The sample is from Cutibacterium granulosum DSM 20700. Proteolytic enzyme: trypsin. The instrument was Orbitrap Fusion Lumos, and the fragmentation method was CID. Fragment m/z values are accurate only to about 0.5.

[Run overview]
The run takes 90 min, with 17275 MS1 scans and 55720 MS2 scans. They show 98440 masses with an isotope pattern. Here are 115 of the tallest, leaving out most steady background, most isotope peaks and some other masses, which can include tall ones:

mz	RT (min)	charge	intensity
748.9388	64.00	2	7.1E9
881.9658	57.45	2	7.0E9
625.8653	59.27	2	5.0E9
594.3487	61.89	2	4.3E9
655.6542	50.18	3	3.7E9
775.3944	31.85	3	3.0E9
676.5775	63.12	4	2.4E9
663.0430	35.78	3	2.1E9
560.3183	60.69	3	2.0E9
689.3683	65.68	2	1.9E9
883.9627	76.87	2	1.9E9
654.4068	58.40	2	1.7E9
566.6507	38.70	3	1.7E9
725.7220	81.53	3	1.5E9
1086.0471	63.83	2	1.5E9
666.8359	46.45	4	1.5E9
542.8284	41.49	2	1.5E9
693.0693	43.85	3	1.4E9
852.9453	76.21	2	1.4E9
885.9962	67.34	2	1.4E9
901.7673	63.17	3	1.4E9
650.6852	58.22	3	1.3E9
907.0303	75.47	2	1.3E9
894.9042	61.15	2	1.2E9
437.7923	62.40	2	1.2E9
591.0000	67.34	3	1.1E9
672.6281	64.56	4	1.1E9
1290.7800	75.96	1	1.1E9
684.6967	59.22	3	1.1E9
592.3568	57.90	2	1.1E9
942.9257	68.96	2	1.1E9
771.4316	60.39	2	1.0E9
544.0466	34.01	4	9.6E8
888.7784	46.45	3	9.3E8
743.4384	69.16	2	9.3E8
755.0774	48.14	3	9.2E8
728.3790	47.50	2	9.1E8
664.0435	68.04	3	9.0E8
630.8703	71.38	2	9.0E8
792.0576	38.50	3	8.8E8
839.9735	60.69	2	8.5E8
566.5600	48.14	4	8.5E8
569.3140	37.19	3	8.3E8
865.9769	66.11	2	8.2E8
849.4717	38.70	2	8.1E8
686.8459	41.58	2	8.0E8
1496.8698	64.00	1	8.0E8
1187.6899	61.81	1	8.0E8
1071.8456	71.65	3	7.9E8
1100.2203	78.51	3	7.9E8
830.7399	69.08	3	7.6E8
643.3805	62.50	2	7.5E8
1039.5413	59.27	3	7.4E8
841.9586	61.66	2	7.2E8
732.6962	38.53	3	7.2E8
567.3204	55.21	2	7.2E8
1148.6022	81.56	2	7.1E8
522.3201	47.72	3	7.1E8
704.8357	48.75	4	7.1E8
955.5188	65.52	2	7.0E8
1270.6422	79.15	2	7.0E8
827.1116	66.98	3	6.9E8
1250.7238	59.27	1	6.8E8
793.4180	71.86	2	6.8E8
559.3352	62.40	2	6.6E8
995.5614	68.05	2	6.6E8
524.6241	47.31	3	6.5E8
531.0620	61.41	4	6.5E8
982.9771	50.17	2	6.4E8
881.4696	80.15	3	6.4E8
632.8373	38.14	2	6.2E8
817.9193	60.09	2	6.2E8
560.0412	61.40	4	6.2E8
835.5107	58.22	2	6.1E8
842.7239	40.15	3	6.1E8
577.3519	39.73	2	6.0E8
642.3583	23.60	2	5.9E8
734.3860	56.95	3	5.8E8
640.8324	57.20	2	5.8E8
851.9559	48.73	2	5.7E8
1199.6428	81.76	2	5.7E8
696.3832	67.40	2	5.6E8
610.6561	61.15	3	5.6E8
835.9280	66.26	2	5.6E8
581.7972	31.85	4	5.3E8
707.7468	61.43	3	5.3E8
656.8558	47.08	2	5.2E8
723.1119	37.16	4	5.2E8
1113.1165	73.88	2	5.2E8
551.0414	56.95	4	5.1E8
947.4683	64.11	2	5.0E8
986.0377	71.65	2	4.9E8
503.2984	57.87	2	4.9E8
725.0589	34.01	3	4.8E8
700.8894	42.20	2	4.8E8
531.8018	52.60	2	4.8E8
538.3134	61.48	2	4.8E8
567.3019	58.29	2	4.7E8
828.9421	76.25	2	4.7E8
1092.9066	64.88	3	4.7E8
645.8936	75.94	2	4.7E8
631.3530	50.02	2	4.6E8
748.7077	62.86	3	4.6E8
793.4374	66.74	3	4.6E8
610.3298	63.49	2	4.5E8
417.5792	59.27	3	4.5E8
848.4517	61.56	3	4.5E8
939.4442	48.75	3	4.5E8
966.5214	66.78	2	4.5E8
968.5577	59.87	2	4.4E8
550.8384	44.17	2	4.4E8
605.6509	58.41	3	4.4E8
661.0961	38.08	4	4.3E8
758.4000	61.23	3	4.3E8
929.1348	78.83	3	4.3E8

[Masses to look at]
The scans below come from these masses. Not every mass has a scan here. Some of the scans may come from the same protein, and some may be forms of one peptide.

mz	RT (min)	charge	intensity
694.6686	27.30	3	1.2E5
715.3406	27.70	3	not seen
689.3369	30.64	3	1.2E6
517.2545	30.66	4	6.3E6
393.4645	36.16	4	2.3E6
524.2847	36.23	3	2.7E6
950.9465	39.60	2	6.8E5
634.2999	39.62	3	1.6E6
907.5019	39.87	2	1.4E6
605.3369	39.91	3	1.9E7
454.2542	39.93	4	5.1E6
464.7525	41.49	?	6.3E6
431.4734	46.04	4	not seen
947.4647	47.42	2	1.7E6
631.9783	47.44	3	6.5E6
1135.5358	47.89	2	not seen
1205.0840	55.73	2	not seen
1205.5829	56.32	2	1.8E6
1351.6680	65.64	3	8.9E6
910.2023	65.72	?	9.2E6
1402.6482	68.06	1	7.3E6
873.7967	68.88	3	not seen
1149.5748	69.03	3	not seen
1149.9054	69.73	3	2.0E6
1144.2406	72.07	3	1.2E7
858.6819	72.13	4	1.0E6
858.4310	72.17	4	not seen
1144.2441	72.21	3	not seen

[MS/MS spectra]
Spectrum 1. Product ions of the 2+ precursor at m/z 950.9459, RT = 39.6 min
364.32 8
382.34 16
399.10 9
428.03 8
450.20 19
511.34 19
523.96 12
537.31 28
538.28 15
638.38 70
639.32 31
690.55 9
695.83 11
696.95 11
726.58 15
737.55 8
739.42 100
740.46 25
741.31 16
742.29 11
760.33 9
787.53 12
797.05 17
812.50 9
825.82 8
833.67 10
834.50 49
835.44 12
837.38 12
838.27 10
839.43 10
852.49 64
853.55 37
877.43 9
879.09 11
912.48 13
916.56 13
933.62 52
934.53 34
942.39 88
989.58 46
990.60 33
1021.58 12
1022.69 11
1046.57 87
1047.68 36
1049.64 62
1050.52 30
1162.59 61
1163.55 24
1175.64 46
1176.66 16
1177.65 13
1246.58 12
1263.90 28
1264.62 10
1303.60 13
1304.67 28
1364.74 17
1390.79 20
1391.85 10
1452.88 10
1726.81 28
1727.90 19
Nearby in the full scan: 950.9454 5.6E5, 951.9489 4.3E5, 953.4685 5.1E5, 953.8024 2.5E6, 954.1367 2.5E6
Matched peaks: 364.32 b3-H2O | 382.34 b3 | 450.20 y3 | 511.34 b4 | 523.96 y9++ | 537.31 y4 | 638.38 y5 | 639.32 y5 13C | 695.83 y12++ | 739.42 y6 | 740.46 y6 13C | 760.33 y13++ | 837.38 b7-H2O | 852.49 y7 | 853.55 y7 13C | 912.48 b8 | 942.39 parent-H2O++ | 989.58 y8 | 990.60 y8 13C | 1046.57 y9 | 1047.68 y9 13C | 1049.64 b9 | 1050.52 b9 13C | 1162.59 b10 | 1163.55 b10 13C | 1175.64 y10 | 1176.66 y10 13C | 1246.58 b11-NH3 | 1303.60 y11 | 1364.74 b12 | 1390.79 y12 | 1391.85 y12 13C | 1726.81 b15 | 1727.90 b15 13C
Best match: AYFESQEGHLTTSFQR [confident]
Protein: 2-dehydropantoate 2-reductase (L860_07735, A0A9X5LSX1)

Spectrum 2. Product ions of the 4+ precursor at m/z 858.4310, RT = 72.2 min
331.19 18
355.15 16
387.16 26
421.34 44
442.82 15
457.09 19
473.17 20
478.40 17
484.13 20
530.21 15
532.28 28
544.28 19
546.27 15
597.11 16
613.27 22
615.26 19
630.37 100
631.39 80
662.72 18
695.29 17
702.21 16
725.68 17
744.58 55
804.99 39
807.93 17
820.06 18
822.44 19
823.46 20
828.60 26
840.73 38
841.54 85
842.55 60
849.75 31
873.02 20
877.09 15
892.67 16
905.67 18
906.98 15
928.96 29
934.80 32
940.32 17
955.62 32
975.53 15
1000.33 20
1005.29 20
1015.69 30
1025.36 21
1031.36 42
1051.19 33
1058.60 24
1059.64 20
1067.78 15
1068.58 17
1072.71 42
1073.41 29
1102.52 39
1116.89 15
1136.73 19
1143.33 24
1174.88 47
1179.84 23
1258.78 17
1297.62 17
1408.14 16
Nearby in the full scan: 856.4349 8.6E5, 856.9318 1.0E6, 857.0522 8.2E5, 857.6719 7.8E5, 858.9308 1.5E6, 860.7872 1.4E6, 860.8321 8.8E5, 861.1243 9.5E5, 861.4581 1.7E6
Matched peaks: 421.34 b4-H2O or y7++ | 478.40 y8++ or b5-H2O | 532.28 y4 | 631.39 y5 | 744.58 y6 | 822.44 y15++ | 841.54 y7 | 955.62 y8 | 1102.52 b22++ | 1174.88 b24++ | 1179.84 y23-H2O++
Best match: IVEPGVVDDMGGPASIHIGMLDGSQNPIVDEIR [probable]
Protein: 2-dehydropantoate 2-reductase (L860_07735, A0A9X5LSX1)

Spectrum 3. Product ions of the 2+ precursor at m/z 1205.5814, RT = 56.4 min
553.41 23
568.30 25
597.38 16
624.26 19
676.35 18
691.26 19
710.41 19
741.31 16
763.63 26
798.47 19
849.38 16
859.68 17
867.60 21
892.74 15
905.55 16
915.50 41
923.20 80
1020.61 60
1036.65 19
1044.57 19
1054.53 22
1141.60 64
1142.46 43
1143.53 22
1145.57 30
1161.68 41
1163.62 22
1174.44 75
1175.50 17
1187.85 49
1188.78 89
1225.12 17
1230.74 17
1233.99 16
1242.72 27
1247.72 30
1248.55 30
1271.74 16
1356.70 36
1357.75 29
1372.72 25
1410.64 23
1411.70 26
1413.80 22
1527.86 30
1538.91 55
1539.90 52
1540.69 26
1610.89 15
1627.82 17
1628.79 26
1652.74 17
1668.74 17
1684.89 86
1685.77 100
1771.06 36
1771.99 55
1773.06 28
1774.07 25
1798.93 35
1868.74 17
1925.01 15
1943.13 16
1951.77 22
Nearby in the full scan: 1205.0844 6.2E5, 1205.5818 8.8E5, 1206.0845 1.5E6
Matched peaks: 741.31 b8-NH3 | 905.55 y8 | 1020.61 y9 | 1230.74 y11-H2O | 1248.55 y11 | 1372.72 b14-H2O | 1411.70 y12 | 1652.74 y15
Best match: EAGGITQTIGAYQ[+0.9840]VDTEVDGQTR [unlikely] or EAGGITQTIGAYQVDTEVDGQTR as its M+1 isotope [unlikely] or EAGGITQ[+0.9840]TIGAYQVDTEVDGQTR [unlikely]
Protein: Translation initiation factor IF-2 (infB, U1F7V0), if the peptide is right

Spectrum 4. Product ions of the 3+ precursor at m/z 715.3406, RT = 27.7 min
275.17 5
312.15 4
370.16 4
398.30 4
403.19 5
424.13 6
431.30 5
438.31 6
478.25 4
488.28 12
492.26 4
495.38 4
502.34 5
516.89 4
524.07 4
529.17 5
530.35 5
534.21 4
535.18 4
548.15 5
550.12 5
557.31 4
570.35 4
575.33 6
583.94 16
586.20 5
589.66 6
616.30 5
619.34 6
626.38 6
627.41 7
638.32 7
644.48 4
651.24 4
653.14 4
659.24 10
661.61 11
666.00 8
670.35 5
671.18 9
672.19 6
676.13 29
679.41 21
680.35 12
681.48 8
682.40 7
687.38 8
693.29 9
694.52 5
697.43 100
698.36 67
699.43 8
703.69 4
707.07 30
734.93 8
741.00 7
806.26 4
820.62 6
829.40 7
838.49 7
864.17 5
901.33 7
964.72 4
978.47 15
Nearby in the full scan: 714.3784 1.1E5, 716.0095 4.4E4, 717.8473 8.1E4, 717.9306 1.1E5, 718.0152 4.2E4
Matched peaks: 431.30 y3 | 488.28 y4 | 583.94 b12++ | 619.34 y5 | 659.24 y6-NH3 | 671.18 b14++ | 676.13 y6 | 838.49 y16++ | 978.47 y9
Best match: SGAPRPGNNPFASSQGMGQQR [confident]
Protein: Translation initiation factor IF-2 (infB, U1F7V0)

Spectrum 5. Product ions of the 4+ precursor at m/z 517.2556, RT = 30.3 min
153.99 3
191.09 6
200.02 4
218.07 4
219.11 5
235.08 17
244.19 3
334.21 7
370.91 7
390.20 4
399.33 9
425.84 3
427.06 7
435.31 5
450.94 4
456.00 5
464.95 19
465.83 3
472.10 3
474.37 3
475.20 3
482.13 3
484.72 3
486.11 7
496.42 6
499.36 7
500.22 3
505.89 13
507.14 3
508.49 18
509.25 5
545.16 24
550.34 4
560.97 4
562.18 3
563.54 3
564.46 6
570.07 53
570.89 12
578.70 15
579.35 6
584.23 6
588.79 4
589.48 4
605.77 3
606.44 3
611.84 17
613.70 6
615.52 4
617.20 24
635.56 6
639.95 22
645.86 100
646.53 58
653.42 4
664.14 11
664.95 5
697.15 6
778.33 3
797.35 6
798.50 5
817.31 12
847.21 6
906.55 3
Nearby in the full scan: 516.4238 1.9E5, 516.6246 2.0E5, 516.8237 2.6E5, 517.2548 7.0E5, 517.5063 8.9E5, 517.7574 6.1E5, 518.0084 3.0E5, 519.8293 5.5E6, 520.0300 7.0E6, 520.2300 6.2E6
Matched peaks: 244.19 y2 | 399.33 b9++ | 464.95 b10++ | 482.13 b4 | 570.07 y10++ | 639.95 b13++ | 645.86 y19+++ | 653.42 b7 | 664.14 y12++ | 797.35 b9
Best match: MPRPGGGSGMPRPNPAMMPK [confident]
Protein: Translation initiation factor IF-2 (infB, U1F7V0)

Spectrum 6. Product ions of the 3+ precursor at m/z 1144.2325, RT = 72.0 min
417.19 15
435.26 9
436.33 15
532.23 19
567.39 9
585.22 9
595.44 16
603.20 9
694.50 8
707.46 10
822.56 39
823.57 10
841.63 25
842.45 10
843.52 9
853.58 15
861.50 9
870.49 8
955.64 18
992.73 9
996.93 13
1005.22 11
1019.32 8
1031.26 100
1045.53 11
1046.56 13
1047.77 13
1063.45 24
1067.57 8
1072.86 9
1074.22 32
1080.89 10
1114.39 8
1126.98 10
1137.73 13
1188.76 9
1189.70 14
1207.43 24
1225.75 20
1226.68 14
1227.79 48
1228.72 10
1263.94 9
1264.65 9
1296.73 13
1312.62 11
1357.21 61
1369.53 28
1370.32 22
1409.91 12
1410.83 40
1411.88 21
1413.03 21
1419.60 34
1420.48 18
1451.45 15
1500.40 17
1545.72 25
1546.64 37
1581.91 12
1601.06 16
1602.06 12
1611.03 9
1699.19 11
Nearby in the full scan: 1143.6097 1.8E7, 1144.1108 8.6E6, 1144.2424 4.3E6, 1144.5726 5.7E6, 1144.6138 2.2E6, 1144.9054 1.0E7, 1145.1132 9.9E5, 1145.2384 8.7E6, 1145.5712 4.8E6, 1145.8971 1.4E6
Same neutral mass as scan 2, in a different charge state and at about the same time. The peaks in common include that scan's y4, y7, y8 and y15++.
Matched peaks: 417.19 y3 | 532.23 y4 | 595.44 b6 | 694.50 b7 | 822.56 y15++ | 841.63 y7 | 842.45 y7 13C | 955.64 y8 | 1188.76 y23++ | 1227.79 y11 | 1228.72 y11 13C | 1369.53 y26++ | 1409.91 y27-H2O++ | 1545.72 y30++ | 1601.06 y31-H2O++
Best match: IVEPGVVDDMGGPASIHIGMLDGSQNPIVDEIR [probable]
Protein: 2-dehydropantoate 2-reductase (L860_07735, A0A9X5LSX1)

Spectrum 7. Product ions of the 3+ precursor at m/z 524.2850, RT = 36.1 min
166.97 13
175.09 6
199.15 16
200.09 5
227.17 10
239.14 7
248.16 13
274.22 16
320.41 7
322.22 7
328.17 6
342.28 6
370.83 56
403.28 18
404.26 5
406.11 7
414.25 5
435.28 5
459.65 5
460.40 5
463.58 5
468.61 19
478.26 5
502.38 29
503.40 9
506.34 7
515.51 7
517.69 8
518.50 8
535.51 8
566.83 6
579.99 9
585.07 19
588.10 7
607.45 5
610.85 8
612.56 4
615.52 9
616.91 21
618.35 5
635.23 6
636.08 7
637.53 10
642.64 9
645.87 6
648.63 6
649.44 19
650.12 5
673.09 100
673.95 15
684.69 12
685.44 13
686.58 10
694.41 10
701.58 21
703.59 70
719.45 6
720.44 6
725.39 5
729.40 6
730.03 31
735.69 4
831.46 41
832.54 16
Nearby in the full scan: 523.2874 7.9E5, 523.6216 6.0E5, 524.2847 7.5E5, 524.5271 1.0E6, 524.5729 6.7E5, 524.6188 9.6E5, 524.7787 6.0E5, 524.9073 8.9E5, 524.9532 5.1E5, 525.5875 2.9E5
Matched peaks: 175.09 y1 | 199.15 a2 | 227.17 b2 | 342.28 b3 | 370.83 y6++ | 403.28 y3 | 404.26 y3 13C | 502.38 y4 | 503.40 y4 13C | 506.34 y8++ | 535.51 b9++ | 579.99 y9++ | 585.07 b10++ | 615.52 y10++ | 673.09 y11++ | 729.40 y12++ | 831.46 b7 | 832.54 b7 13C
Best match: LLDAFRDTHVVER [confident]
Protein: Translation initiation factor IF-2 (infB, U1F7V0)

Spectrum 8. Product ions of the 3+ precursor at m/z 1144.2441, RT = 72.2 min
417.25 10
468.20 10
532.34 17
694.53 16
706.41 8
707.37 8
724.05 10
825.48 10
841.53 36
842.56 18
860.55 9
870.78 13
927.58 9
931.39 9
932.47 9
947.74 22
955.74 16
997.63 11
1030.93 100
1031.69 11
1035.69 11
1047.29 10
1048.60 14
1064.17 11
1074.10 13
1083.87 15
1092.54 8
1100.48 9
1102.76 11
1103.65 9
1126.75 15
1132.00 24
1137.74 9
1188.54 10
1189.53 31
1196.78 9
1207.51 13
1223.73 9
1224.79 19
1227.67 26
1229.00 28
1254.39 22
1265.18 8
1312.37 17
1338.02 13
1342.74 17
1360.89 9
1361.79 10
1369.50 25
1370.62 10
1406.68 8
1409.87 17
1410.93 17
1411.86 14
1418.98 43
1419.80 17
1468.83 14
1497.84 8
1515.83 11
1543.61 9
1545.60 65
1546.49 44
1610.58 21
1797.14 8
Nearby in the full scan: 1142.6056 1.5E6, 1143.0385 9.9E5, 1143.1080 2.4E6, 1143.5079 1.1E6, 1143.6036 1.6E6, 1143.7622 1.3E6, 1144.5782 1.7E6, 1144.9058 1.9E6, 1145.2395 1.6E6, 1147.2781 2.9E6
Same neutral mass as scan 2, in a different charge state and at about the same time. The peaks in common include scan 2's b22++, y4 and y7.
Matched peaks: 417.25 y3 | 532.34 y4 | 694.53 b7 | 841.53 y7 | 842.56 y7 13C | 947.74 y17++ | 1030.93 y30+++ | 1102.76 b22++ | 1132.00 y21++ | 1188.54 y23++ | 1227.67 y11 | 1254.39 y24++ | 1342.74 y12 | 1369.50 y26++ | 1406.68 b15-H2O | 1409.87 y27-H2O++ | 1418.98 y27++ | 1545.60 y30++
Best match: IVEPGVVDDMGGPASIHIGMLDGSQNPIVDEIR [probable]
Protein: 2-dehydropantoate 2-reductase (L860_07735, A0A9X5LSX1)

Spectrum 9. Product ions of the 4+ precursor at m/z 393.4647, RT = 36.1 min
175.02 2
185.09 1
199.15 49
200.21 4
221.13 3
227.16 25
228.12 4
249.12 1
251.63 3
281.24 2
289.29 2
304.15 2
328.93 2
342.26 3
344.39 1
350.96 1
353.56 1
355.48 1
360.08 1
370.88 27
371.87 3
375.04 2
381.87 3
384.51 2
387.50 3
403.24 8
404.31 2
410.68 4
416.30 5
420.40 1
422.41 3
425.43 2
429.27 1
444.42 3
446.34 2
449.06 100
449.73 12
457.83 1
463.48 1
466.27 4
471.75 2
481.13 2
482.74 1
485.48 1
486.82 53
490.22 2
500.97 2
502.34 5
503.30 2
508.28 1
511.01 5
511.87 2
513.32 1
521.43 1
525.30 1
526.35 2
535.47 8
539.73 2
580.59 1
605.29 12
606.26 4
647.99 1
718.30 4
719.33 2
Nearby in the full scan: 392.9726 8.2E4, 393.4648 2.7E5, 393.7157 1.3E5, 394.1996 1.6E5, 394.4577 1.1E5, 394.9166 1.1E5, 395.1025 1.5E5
Same neutral mass as scan 7, at another charge and at about the same time. The peaks in common include that scan's b2, b3, b9++, y3, y4 and y6++.
Matched peaks: 199.15 a2 | 227.16 b2 | 251.63 y4++ | 342.26 b3 | 370.88 y6++ | 403.24 y3 | 404.31 y3 13C | 416.30 b7++ | 449.06 y11+++ | 486.82 y12+++ | 502.34 y4 | 503.30 y4 13C | 535.47 b9++
Best match: LLDAFRDTHVVER [confident]
Protein: Translation initiation factor IF-2 (infB, U1F7V0)

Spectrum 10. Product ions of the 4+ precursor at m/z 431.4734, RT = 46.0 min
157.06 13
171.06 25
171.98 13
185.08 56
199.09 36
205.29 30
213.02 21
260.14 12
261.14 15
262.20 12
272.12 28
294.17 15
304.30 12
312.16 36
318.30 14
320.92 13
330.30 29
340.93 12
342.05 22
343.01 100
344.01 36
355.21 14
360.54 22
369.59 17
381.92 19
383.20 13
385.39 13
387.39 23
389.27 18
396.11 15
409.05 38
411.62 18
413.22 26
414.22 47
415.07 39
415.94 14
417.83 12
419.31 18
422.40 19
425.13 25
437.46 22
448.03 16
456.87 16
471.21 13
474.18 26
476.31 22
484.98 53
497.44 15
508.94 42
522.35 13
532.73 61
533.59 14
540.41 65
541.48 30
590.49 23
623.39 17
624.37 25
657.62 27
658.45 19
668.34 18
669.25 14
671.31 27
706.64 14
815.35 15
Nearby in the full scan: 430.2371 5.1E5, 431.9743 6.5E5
Matched peaks: 260.14 y2 | 389.27 y3 | 419.31 y8++ | 476.31 y4 | 624.37 b13++
Best match: TAAADVKTKGSC[+57.0215]GSELK [unlikely]

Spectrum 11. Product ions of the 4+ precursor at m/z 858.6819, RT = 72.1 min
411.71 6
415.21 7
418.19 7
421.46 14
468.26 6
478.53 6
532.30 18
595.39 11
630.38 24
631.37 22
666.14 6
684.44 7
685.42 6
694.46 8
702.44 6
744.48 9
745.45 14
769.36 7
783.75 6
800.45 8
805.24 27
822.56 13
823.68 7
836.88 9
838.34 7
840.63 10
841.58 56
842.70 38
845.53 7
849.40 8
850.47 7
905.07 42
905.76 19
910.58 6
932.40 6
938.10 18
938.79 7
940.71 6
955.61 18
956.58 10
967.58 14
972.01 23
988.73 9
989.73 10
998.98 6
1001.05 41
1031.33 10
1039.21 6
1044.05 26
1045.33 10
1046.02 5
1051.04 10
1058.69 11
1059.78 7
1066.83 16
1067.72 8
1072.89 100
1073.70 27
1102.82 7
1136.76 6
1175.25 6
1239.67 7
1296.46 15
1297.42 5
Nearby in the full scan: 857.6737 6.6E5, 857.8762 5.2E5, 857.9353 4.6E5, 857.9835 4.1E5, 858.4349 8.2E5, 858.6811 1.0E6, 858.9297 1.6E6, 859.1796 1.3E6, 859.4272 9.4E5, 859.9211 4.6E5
Matched peaks: 421.46 y7++ | 532.30 y4 | 595.39 b6 | 631.37 y5 | 694.46 b7 | 744.48 y6 | 769.36 b16++ | 822.56 y15++ | 841.58 y7 | 842.70 y7 13C | 955.61 y8 | 956.58 y8 13C | 988.73 b20++ | 1045.33 b21++ | 1102.82 b22++
Best match: IVEPGVVDDMGGPASIHIGMLDGSQNPIVDEIR as its M+1 isotope [probable]
Protein: 2-dehydropantoate 2-reductase (L860_07735, A0A9X5LSX1)

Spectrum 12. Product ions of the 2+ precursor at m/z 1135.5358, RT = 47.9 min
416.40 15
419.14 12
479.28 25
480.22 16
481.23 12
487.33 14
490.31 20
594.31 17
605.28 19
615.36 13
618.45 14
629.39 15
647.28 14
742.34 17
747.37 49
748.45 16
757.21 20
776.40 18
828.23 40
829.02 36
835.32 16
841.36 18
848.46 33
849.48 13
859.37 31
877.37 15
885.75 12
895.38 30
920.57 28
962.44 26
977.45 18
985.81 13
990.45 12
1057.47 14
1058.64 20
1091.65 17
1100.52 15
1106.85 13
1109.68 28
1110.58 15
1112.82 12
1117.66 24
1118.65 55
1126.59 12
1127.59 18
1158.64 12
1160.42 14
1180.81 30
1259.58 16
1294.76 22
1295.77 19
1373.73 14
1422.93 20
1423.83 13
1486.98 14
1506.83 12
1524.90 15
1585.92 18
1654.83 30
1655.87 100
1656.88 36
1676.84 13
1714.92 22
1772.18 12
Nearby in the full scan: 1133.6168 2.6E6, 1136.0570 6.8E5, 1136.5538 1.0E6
Matched peaks: none
Best match: no confident match

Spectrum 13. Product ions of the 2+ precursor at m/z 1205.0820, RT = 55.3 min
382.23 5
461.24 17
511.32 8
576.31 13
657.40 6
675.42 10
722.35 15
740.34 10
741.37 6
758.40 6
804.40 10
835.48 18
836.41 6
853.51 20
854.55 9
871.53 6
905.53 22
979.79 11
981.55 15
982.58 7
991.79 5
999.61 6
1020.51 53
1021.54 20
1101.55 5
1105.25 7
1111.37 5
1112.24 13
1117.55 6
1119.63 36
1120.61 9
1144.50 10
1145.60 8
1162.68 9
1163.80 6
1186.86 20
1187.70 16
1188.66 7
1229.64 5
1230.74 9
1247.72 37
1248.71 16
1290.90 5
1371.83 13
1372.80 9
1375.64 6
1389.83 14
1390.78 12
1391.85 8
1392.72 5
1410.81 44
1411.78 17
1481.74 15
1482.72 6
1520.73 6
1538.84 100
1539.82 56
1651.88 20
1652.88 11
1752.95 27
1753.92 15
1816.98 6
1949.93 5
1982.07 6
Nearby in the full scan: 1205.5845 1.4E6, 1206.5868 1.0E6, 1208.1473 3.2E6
Matched peaks: 461.24 y4 | 511.32 b6-H2O | 576.31 y5 | 675.42 y6 | 740.34 b8-H2O | 758.40 b8 | 804.40 y7 | 853.51 b9-H2O | 871.53 b9 | 905.53 y8 | 981.55 b11-H2O | 991.79 y18++ | 999.61 b11 | 1020.51 y9 | 1021.54 y9 13C | 1101.55 y10-H2O | 1105.25 y21++ | 1119.63 y10 | 1120.61 y10 13C | 1162.68 b12 | 1163.80 b12 13C | 1229.64 y11-H2O | 1230.74 y11-NH3 | 1247.72 y11 | 1248.71 y11 13C | 1290.90 b13 | 1371.83 b14-H2O | 1389.83 b14 | 1390.78 b14 13C | 1410.81 y12 | 1411.78 y12 13C | 1481.74 y13 | 1482.72 y13 13C | 1520.73 y14-H2O | 1538.84 y14 | 1539.82 y14 13C | 1651.88 y15 | 1652.88 y15 13C | 1752.95 y16 | 1753.92 y16 13C | 1816.98 b18-NH3 | 1982.07 y18
Best match: EAGGITQTIGAYQVDTEVDGQTR [confident]
Protein: Translation initiation factor IF-2 (infB, U1F7V0)

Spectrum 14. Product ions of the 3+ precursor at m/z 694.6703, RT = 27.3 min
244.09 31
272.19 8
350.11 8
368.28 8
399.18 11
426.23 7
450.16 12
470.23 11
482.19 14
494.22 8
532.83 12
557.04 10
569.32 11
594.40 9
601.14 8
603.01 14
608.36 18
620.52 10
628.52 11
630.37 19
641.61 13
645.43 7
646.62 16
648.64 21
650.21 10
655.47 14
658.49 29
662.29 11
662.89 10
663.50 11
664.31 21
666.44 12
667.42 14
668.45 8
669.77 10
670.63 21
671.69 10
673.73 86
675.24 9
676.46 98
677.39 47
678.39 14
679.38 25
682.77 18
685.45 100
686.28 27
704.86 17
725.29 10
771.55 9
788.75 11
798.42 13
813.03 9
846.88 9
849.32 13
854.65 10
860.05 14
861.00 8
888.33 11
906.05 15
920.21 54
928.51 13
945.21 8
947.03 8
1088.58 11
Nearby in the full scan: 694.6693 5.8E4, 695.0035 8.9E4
Compared with scan 5, the neutral mass is about 16.00 Da heavier. Recurring here: that scan's b4, b9++ and y2.
Matched peaks: 244.09 y2 | 368.28 b3-NH3 | 399.18 b9++ | 482.19 b4 | 704.86 b14++ | 849.32 y17++ | 854.65 b17++ | 920.21 b18++
Best match: MPRPGGGSGM[+15.9949]PRPNPAMMPK [likely] or MPRPGGGSGMPRPNPAM[+15.9949]MPK [unlikely] or MPRPGGGSGMPRPNPAMM[+15.9949]PK [unlikely]
Protein: Translation initiation factor IF-2 (infB, U1F7V0)

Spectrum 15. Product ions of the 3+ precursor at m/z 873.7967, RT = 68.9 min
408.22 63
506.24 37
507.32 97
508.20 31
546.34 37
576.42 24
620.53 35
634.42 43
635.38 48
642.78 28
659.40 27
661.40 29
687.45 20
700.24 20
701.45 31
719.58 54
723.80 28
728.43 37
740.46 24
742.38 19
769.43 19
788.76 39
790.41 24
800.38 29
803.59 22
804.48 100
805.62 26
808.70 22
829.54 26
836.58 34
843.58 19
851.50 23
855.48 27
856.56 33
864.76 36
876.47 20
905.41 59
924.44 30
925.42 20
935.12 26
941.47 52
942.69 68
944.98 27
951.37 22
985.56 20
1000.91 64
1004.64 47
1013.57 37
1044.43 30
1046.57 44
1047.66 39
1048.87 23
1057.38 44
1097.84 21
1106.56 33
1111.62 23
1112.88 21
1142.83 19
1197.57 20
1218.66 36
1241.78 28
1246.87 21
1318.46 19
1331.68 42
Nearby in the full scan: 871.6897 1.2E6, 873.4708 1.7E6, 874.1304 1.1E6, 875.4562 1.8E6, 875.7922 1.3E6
Matched peaks: 408.22 y3 | 507.32 y4 | 508.20 y4 13C | 620.53 y5 | 661.40 b6 | 701.45 b13++ | 719.58 y6 | 790.41 y7 | 808.70 b15++ | 905.41 y8 | 951.37 b18++ | 1000.91 b19++ | 1004.64 y9 | 1057.38 b20++ | 1097.84 b21-H2O++ | 1106.56 b21++ | 1218.66 y11 | 1331.68 y12
Best match: TIHPLVTDDPAQIDVVDAVLVC[+57.0215]TK [probable]
Protein: 2-dehydropantoate 2-reductase (L860_07735, A0A9X5LSX1)

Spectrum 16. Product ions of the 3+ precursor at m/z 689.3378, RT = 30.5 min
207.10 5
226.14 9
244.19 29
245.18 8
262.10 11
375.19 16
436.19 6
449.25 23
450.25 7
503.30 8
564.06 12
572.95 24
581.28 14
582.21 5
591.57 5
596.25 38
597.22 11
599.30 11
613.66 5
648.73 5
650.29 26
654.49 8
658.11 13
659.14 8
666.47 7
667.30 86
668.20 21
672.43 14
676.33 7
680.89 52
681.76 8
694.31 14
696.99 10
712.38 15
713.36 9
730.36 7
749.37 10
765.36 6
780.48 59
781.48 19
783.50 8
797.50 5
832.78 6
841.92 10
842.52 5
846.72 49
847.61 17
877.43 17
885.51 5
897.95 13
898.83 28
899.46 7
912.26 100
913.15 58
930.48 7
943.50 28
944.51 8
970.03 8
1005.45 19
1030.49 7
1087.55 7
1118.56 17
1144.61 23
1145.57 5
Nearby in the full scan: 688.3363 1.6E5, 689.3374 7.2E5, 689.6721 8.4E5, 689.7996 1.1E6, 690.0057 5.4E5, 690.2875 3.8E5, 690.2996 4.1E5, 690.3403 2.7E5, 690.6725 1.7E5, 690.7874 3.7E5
Matched peaks: 226.14 y2-H2O | 244.19 y2 | 375.19 y3 | 591.57 b12++ | 596.25 b6 | 597.22 b6 13C | 696.99 b14++ | 712.38 a8 | 780.48 b9-NH3 or b16++ | 797.50 b9 | 846.72 b17++ | 885.51 y8 | 912.26 b18++
Best match: MPRPGGGSGMPRPNPAMMPK [probable]
Protein: Translation initiation factor IF-2 (infB, U1F7V0)

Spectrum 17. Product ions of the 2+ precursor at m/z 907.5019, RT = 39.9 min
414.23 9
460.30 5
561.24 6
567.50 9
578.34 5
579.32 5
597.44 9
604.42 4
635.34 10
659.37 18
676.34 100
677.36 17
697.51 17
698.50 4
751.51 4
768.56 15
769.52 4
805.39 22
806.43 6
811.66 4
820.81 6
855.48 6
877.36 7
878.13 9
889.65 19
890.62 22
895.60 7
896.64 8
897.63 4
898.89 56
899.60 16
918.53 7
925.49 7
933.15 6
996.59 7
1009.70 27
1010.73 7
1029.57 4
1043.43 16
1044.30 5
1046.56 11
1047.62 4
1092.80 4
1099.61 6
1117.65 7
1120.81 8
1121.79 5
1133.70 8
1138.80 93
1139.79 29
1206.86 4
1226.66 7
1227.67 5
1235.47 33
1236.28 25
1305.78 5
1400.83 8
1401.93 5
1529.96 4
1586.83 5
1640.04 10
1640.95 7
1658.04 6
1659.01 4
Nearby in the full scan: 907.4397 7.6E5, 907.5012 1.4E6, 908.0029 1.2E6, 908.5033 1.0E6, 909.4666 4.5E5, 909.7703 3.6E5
Matched peaks: 414.23 b3 | 561.24 b4 | 659.37 b5-NH3 | 676.34 b5 | 677.36 b5 13C | 697.51 y7 | 698.50 y7 13C | 751.51 y8-NH3 | 768.56 y8 | 769.52 y8 13C | 805.39 b6 | 806.43 b6 13C | 890.62 a7 | 896.64 y9 | 897.63 y9 13C | 898.89 parent-H2O++ | 918.53 b7 | 1009.70 y10 | 1010.73 y10 13C | 1029.57 b8-NH3 | 1046.56 b8 | 1047.62 b8 13C | 1099.61 b9-H2O | 1117.65 b9 | 1120.81 y11-H2O | 1138.80 y11 | 1139.79 y11 13C | 1400.83 y13 | 1401.93 y13 13C | 1529.96 y14 | 1640.04 b15 | 1658.04 y15 | 1659.01 y15 13C
Best match: RQEFDEIKAPLVGGVR [confident]
Protein: Translation initiation factor IF-2 (infB, U1F7V0)

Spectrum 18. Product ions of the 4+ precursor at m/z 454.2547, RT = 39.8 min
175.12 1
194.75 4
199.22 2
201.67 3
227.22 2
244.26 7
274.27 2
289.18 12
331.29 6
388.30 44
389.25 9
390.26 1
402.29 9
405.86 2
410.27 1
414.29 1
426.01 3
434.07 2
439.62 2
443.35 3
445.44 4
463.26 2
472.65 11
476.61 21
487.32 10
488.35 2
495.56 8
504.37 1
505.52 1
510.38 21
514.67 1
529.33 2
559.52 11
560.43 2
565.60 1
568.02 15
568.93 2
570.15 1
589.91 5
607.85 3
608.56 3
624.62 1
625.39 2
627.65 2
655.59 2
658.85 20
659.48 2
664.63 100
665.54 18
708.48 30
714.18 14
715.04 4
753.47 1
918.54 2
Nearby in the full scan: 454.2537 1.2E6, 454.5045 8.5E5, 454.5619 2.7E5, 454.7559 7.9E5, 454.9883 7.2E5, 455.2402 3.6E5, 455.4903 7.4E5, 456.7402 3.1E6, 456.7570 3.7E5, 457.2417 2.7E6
Matched peaks: 194.75 y4++ | 244.26 y5++ | 274.27 y2 | 331.29 y3 | 388.30 y4 | 389.25 y4 13C | 476.61 b12+++ | 487.32 y5 | 488.35 y5 13C | 495.56 b13+++ | 559.52 b9++ | 607.85 b10++ | 659.48 b5-NH3 | 664.63 b11++ | 714.18 b12++
Best match: RQEFDEIKAPLVGGVR [confident]
Protein: Translation initiation factor IF-2 (infB, U1F7V0)

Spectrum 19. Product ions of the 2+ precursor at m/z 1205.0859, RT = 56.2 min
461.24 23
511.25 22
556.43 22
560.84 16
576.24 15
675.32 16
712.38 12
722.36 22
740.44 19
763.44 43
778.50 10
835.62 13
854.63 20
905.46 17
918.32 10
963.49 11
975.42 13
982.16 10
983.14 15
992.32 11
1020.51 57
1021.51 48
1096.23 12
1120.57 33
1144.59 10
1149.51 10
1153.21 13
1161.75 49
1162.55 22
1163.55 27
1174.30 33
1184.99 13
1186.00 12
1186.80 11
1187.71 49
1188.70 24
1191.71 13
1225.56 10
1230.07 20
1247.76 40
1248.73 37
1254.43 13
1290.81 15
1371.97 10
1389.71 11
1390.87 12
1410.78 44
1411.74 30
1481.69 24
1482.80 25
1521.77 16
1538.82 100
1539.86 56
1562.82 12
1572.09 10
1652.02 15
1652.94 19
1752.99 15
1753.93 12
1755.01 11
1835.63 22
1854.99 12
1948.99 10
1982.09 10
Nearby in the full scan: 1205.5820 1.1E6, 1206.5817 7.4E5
Same precursor as scan 13. Recurring here: scan 13's y9, y11, y12, y13, y14, y15, y16 and y18.
Matched peaks: 461.24 y4 | 511.25 b6-H2O | 576.24 y5 | 675.32 y6 | 740.44 b8-H2O | 854.63 b9-NH3 | 905.46 y8 | 1020.51 y9 | 1096.23 y21-H2O++ | 1144.59 b12-H2O | 1247.76 y11 | 1248.73 y11 13C | 1290.81 b13 | 1389.71 b14 | 1410.78 y12 | 1411.74 y12 13C | 1481.69 y13 | 1482.80 y13 13C | 1521.77 y14-NH3 | 1538.82 y14 | 1539.86 y14 13C | 1652.02 y15 | 1752.99 y16 | 1753.93 y16 13C | 1948.99 b19 | 1982.09 y18
Best match: EAGGITQTIGAYQVDTEVDGQTR [confident]
Protein: Translation initiation factor IF-2 (infB, U1F7V0)

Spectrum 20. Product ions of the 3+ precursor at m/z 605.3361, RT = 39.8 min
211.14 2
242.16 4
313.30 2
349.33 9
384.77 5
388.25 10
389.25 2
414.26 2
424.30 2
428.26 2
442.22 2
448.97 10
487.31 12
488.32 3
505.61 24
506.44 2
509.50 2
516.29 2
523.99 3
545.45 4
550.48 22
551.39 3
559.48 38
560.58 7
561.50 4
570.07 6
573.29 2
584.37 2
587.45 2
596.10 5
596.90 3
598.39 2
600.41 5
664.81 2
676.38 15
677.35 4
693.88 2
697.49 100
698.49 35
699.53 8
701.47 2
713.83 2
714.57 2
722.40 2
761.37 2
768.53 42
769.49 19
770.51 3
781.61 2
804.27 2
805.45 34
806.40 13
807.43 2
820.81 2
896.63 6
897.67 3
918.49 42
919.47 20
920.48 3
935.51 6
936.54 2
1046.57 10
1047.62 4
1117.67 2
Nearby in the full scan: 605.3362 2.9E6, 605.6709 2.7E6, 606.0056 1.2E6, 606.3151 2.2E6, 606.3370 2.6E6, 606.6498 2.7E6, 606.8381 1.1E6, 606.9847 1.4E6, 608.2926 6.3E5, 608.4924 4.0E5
The same neutral mass as scan 17, at another charge and at about the same time. Shared peaks include scan 17's b5, b6, b7, b8, b9, y7, y8 and y9.
Matched peaks: 313.30 y3-H2O | 349.33 y7++ | 384.77 y8++ | 388.25 y4 | 389.25 y4 13C | 414.26 b3 | 448.97 y9++ | 487.31 y5 | 488.32 y5 13C | 505.61 y10++ | 523.99 b8++ | 550.48 b9-H2O++ | 559.48 b9++ | 570.07 y11++ | 600.41 y6 | 676.38 b5 | 677.35 b5 13C | 697.49 y7 | 698.49 y7 13C | 768.53 y8 | 769.49 y8 13C | 805.45 b6 | 806.40 b6 13C | 896.63 y9 | 897.67 y9 13C | 918.49 b7 | 919.47 b7 13C | 1046.57 b8 | 1047.62 b8 13C | 1117.67 b9
Best match: RQEFDEIKAPLVGGVR [confident]
Protein: Translation initiation factor IF-2 (infB, U1F7V0)

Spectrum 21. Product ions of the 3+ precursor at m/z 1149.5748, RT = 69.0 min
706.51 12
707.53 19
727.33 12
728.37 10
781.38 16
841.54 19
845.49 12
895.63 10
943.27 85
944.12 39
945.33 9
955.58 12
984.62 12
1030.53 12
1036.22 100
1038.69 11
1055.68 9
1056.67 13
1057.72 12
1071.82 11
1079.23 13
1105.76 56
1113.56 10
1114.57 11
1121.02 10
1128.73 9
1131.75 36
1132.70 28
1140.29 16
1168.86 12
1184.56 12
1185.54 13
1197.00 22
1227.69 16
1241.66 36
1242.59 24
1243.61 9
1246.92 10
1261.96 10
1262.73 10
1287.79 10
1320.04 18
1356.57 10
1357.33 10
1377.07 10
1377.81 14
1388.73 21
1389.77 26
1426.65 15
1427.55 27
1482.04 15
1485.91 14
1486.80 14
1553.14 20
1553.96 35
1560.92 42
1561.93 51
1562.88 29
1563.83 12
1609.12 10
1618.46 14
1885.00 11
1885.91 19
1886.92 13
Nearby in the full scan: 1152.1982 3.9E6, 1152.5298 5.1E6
Against scan 8, the neutral mass is about 15.99 Da heavier. Shared peaks include scan 8's y7, y11 and y21++. Moved by the same mass, divided by the ion's charge: scan 8's y26++ to 1377.07, y27++ to 1426.65, y30+++ to 1036.22.
Matched peaks: 841.54 y7 | 955.58 y8 | 1036.22 y30+++ | 1079.23 y31+++ | 1128.73 b11 | 1131.75 y21++ | 1185.54 b12 | 1227.69 y11 | 1246.92 b25++ | 1320.04 y25++ | 1377.07 y26++ | 1426.65 y27++
Best match: IVEPGVVDDM[+15.9949]GGPASIHIGMLDGSQNPIVDEIR [probable]
Protein: 2-dehydropantoate 2-reductase (L860_07735, A0A9X5LSX1)

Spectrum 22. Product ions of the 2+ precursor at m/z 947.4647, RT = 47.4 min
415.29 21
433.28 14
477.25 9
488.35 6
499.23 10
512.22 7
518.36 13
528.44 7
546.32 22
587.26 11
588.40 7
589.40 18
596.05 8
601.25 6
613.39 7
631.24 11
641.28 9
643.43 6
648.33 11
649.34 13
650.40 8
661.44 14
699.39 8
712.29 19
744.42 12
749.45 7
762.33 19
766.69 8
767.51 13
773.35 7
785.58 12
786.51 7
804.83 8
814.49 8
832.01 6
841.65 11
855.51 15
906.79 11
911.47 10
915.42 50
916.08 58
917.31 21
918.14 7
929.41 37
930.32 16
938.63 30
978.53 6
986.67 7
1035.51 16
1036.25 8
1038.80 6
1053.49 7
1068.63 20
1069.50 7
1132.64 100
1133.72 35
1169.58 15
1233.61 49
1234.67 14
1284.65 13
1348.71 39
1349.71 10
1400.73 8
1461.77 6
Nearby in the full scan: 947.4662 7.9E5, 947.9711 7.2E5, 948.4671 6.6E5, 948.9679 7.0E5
Matched peaks: 415.29 b4-H2O | 433.28 b4 | 477.25 y4-NH3 | 518.36 a5 or y9++ | 528.44 b5-H2O | 546.32 b5 | 641.28 y5 | 643.43 b6-H2O | 661.44 b6 | 712.29 y6 | 744.42 b7-H2O | 762.33 b7 | 804.83 y14++ | 841.65 y7 or b8-H2O | 855.51 y15++ | 938.63 parent-H2O++ | 978.53 y8 | 1035.51 y9 | 1053.49 b10 | 1132.64 y10 | 1133.72 y10 13C | 1233.61 y11 | 1234.67 y11 13C | 1348.71 y12 | 1349.71 y12 13C | 1400.73 b13 | 1461.77 y13
Best match: AITFIDTPGHEAFTAM[+15.9949]R [confident]
Protein: Translation initiation factor IF-2 (infB, U1F7V0)

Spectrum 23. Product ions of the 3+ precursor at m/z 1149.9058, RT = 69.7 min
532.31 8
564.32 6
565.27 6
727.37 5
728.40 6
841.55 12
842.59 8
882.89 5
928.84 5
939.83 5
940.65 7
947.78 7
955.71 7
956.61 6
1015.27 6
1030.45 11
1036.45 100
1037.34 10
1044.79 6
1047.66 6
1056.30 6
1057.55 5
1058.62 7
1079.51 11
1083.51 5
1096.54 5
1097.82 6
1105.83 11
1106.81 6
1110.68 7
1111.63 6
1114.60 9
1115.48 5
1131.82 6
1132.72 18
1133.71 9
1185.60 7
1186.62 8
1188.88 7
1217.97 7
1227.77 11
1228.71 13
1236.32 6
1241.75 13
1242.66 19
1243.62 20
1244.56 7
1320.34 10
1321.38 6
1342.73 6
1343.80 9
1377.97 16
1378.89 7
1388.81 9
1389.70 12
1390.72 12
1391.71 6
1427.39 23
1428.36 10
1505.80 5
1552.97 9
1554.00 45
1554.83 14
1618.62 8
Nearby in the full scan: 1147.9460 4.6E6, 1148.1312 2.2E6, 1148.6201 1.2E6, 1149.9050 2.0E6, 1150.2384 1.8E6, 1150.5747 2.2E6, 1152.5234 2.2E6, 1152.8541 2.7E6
Matched peaks: 532.31 y4 | 841.55 y7 | 842.59 y7 13C | 947.78 y17++ | 955.71 y8 | 1047.66 y19++ | 1131.82 y21++ | 1185.60 b12 | 1188.88 y23++ | 1227.77 y11 | 1342.73 y12
Best match: IVEPGVVDDM[+15.9949]GGPASIHIGMLDGSQNPIVDEIR as its M+1 isotope [unlikely] or IVEPGVVDDM[+15.9949]GGPASIHIGMLDGSQN[+0.9840]PIVDEIR [unlikely] or IVEPGVVDDM[+15.9949]GGPASIHIGMLDGSQ[+0.9840]NPIVDEIR [unlikely]
Protein: 2-dehydropantoate 2-reductase (L860_07735, A0A9X5LSX1), if the peptide is right

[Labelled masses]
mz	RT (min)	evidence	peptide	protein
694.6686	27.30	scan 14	MPRPGGGSGM[+15.9949]PRPNPAMMPK (site uncertain)	infB
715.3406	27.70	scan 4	SGAPRPGNNPFASSQGMGQQR	infB
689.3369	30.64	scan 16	MPRPGGGSGMPRPNPAMMPK	infB
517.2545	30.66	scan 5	MPRPGGGSGMPRPNPAMMPK	infB
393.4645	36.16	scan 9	LLDAFRDTHVVER	infB
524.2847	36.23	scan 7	LLDAFRDTHVVER	infB
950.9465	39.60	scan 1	AYFESQEGHLTTSFQR	2-dehydropantoate 2-reductase (A0A9X5LSX1)
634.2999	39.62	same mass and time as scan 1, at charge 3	AYFESQEGHLTTSFQR	2-dehydropantoate 2-reductase (A0A9X5LSX1)
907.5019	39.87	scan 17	RQEFDEIKAPLVGGVR	infB
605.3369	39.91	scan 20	RQEFDEIKAPLVGGVR	infB
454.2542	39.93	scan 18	RQEFDEIKAPLVGGVR	infB
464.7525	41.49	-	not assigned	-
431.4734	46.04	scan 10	TAAADVKTKGSC[+57.0215]GSELK (only a guess)	-
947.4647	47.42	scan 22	AITFIDTPGHEAFTAM[+15.9949]R	infB
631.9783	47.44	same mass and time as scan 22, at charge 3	AITFIDTPGHEAFTAM[+15.9949]R	infB
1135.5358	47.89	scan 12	not assigned	-
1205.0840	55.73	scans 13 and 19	EAGGITQTIGAYQVDTEVDGQTR	infB
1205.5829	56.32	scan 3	EAGGITQTIGAYQ[+0.9840]VDTEVDGQTR (only a guess)	infB, if the peptide is right
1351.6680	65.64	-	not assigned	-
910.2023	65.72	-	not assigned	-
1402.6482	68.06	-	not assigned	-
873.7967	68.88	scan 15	TIHPLVTDDPAQIDVVDAVLVC[+57.0215]TK	2-dehydropantoate 2-reductase (A0A9X5LSX1)
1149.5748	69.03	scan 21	IVEPGVVDDM[+15.9949]GGPASIHIGMLDGSQNPIVDEIR	2-dehydropantoate 2-reductase (A0A9X5LSX1)
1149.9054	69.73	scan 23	IVEPGVVDDM[+15.9949]GGPASIHIGMLDGSQNPIVDEIR as its M+1 isotope (only a guess)	2-dehydropantoate 2-reductase (A0A9X5LSX1), if the peptide is right
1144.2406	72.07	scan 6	IVEPGVVDDMGGPASIHIGMLDGSQNPIVDEIR	2-dehydropantoate 2-reductase (A0A9X5LSX1)
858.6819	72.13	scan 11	IVEPGVVDDMGGPASIHIGMLDGSQNPIVDEIR as its M+1 isotope	2-dehydropantoate 2-reductase (A0A9X5LSX1)
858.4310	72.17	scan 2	IVEPGVVDDMGGPASIHIGMLDGSQNPIVDEIR	2-dehydropantoate 2-reductase (A0A9X5LSX1)
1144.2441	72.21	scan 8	IVEPGVVDDMGGPASIHIGMLDGSQNPIVDEIR	2-dehydropantoate 2-reductase (A0A9X5LSX1)

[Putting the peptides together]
- Scans 1, 2, 6, 8, 11, 15 and 21: 3 peptides of 2-dehydropantoate 2-reductase (L860_07735, A0A9X5LSX1). These scans cover residues 55-78, 133-165 and 245-260 of its 307 residues. Scan 23 may belong here too.
- Scans 4, 5, 7, 9, 13, 14, 16, 17, 18, 19, 20 and 22: 6 peptides of Translation initiation factor IF-2 (infB, U1F7V0). These scans cover residues 251-271, 295-314, 381-396 and 510-562 of its 998 residues. Scan 3 may belong here too.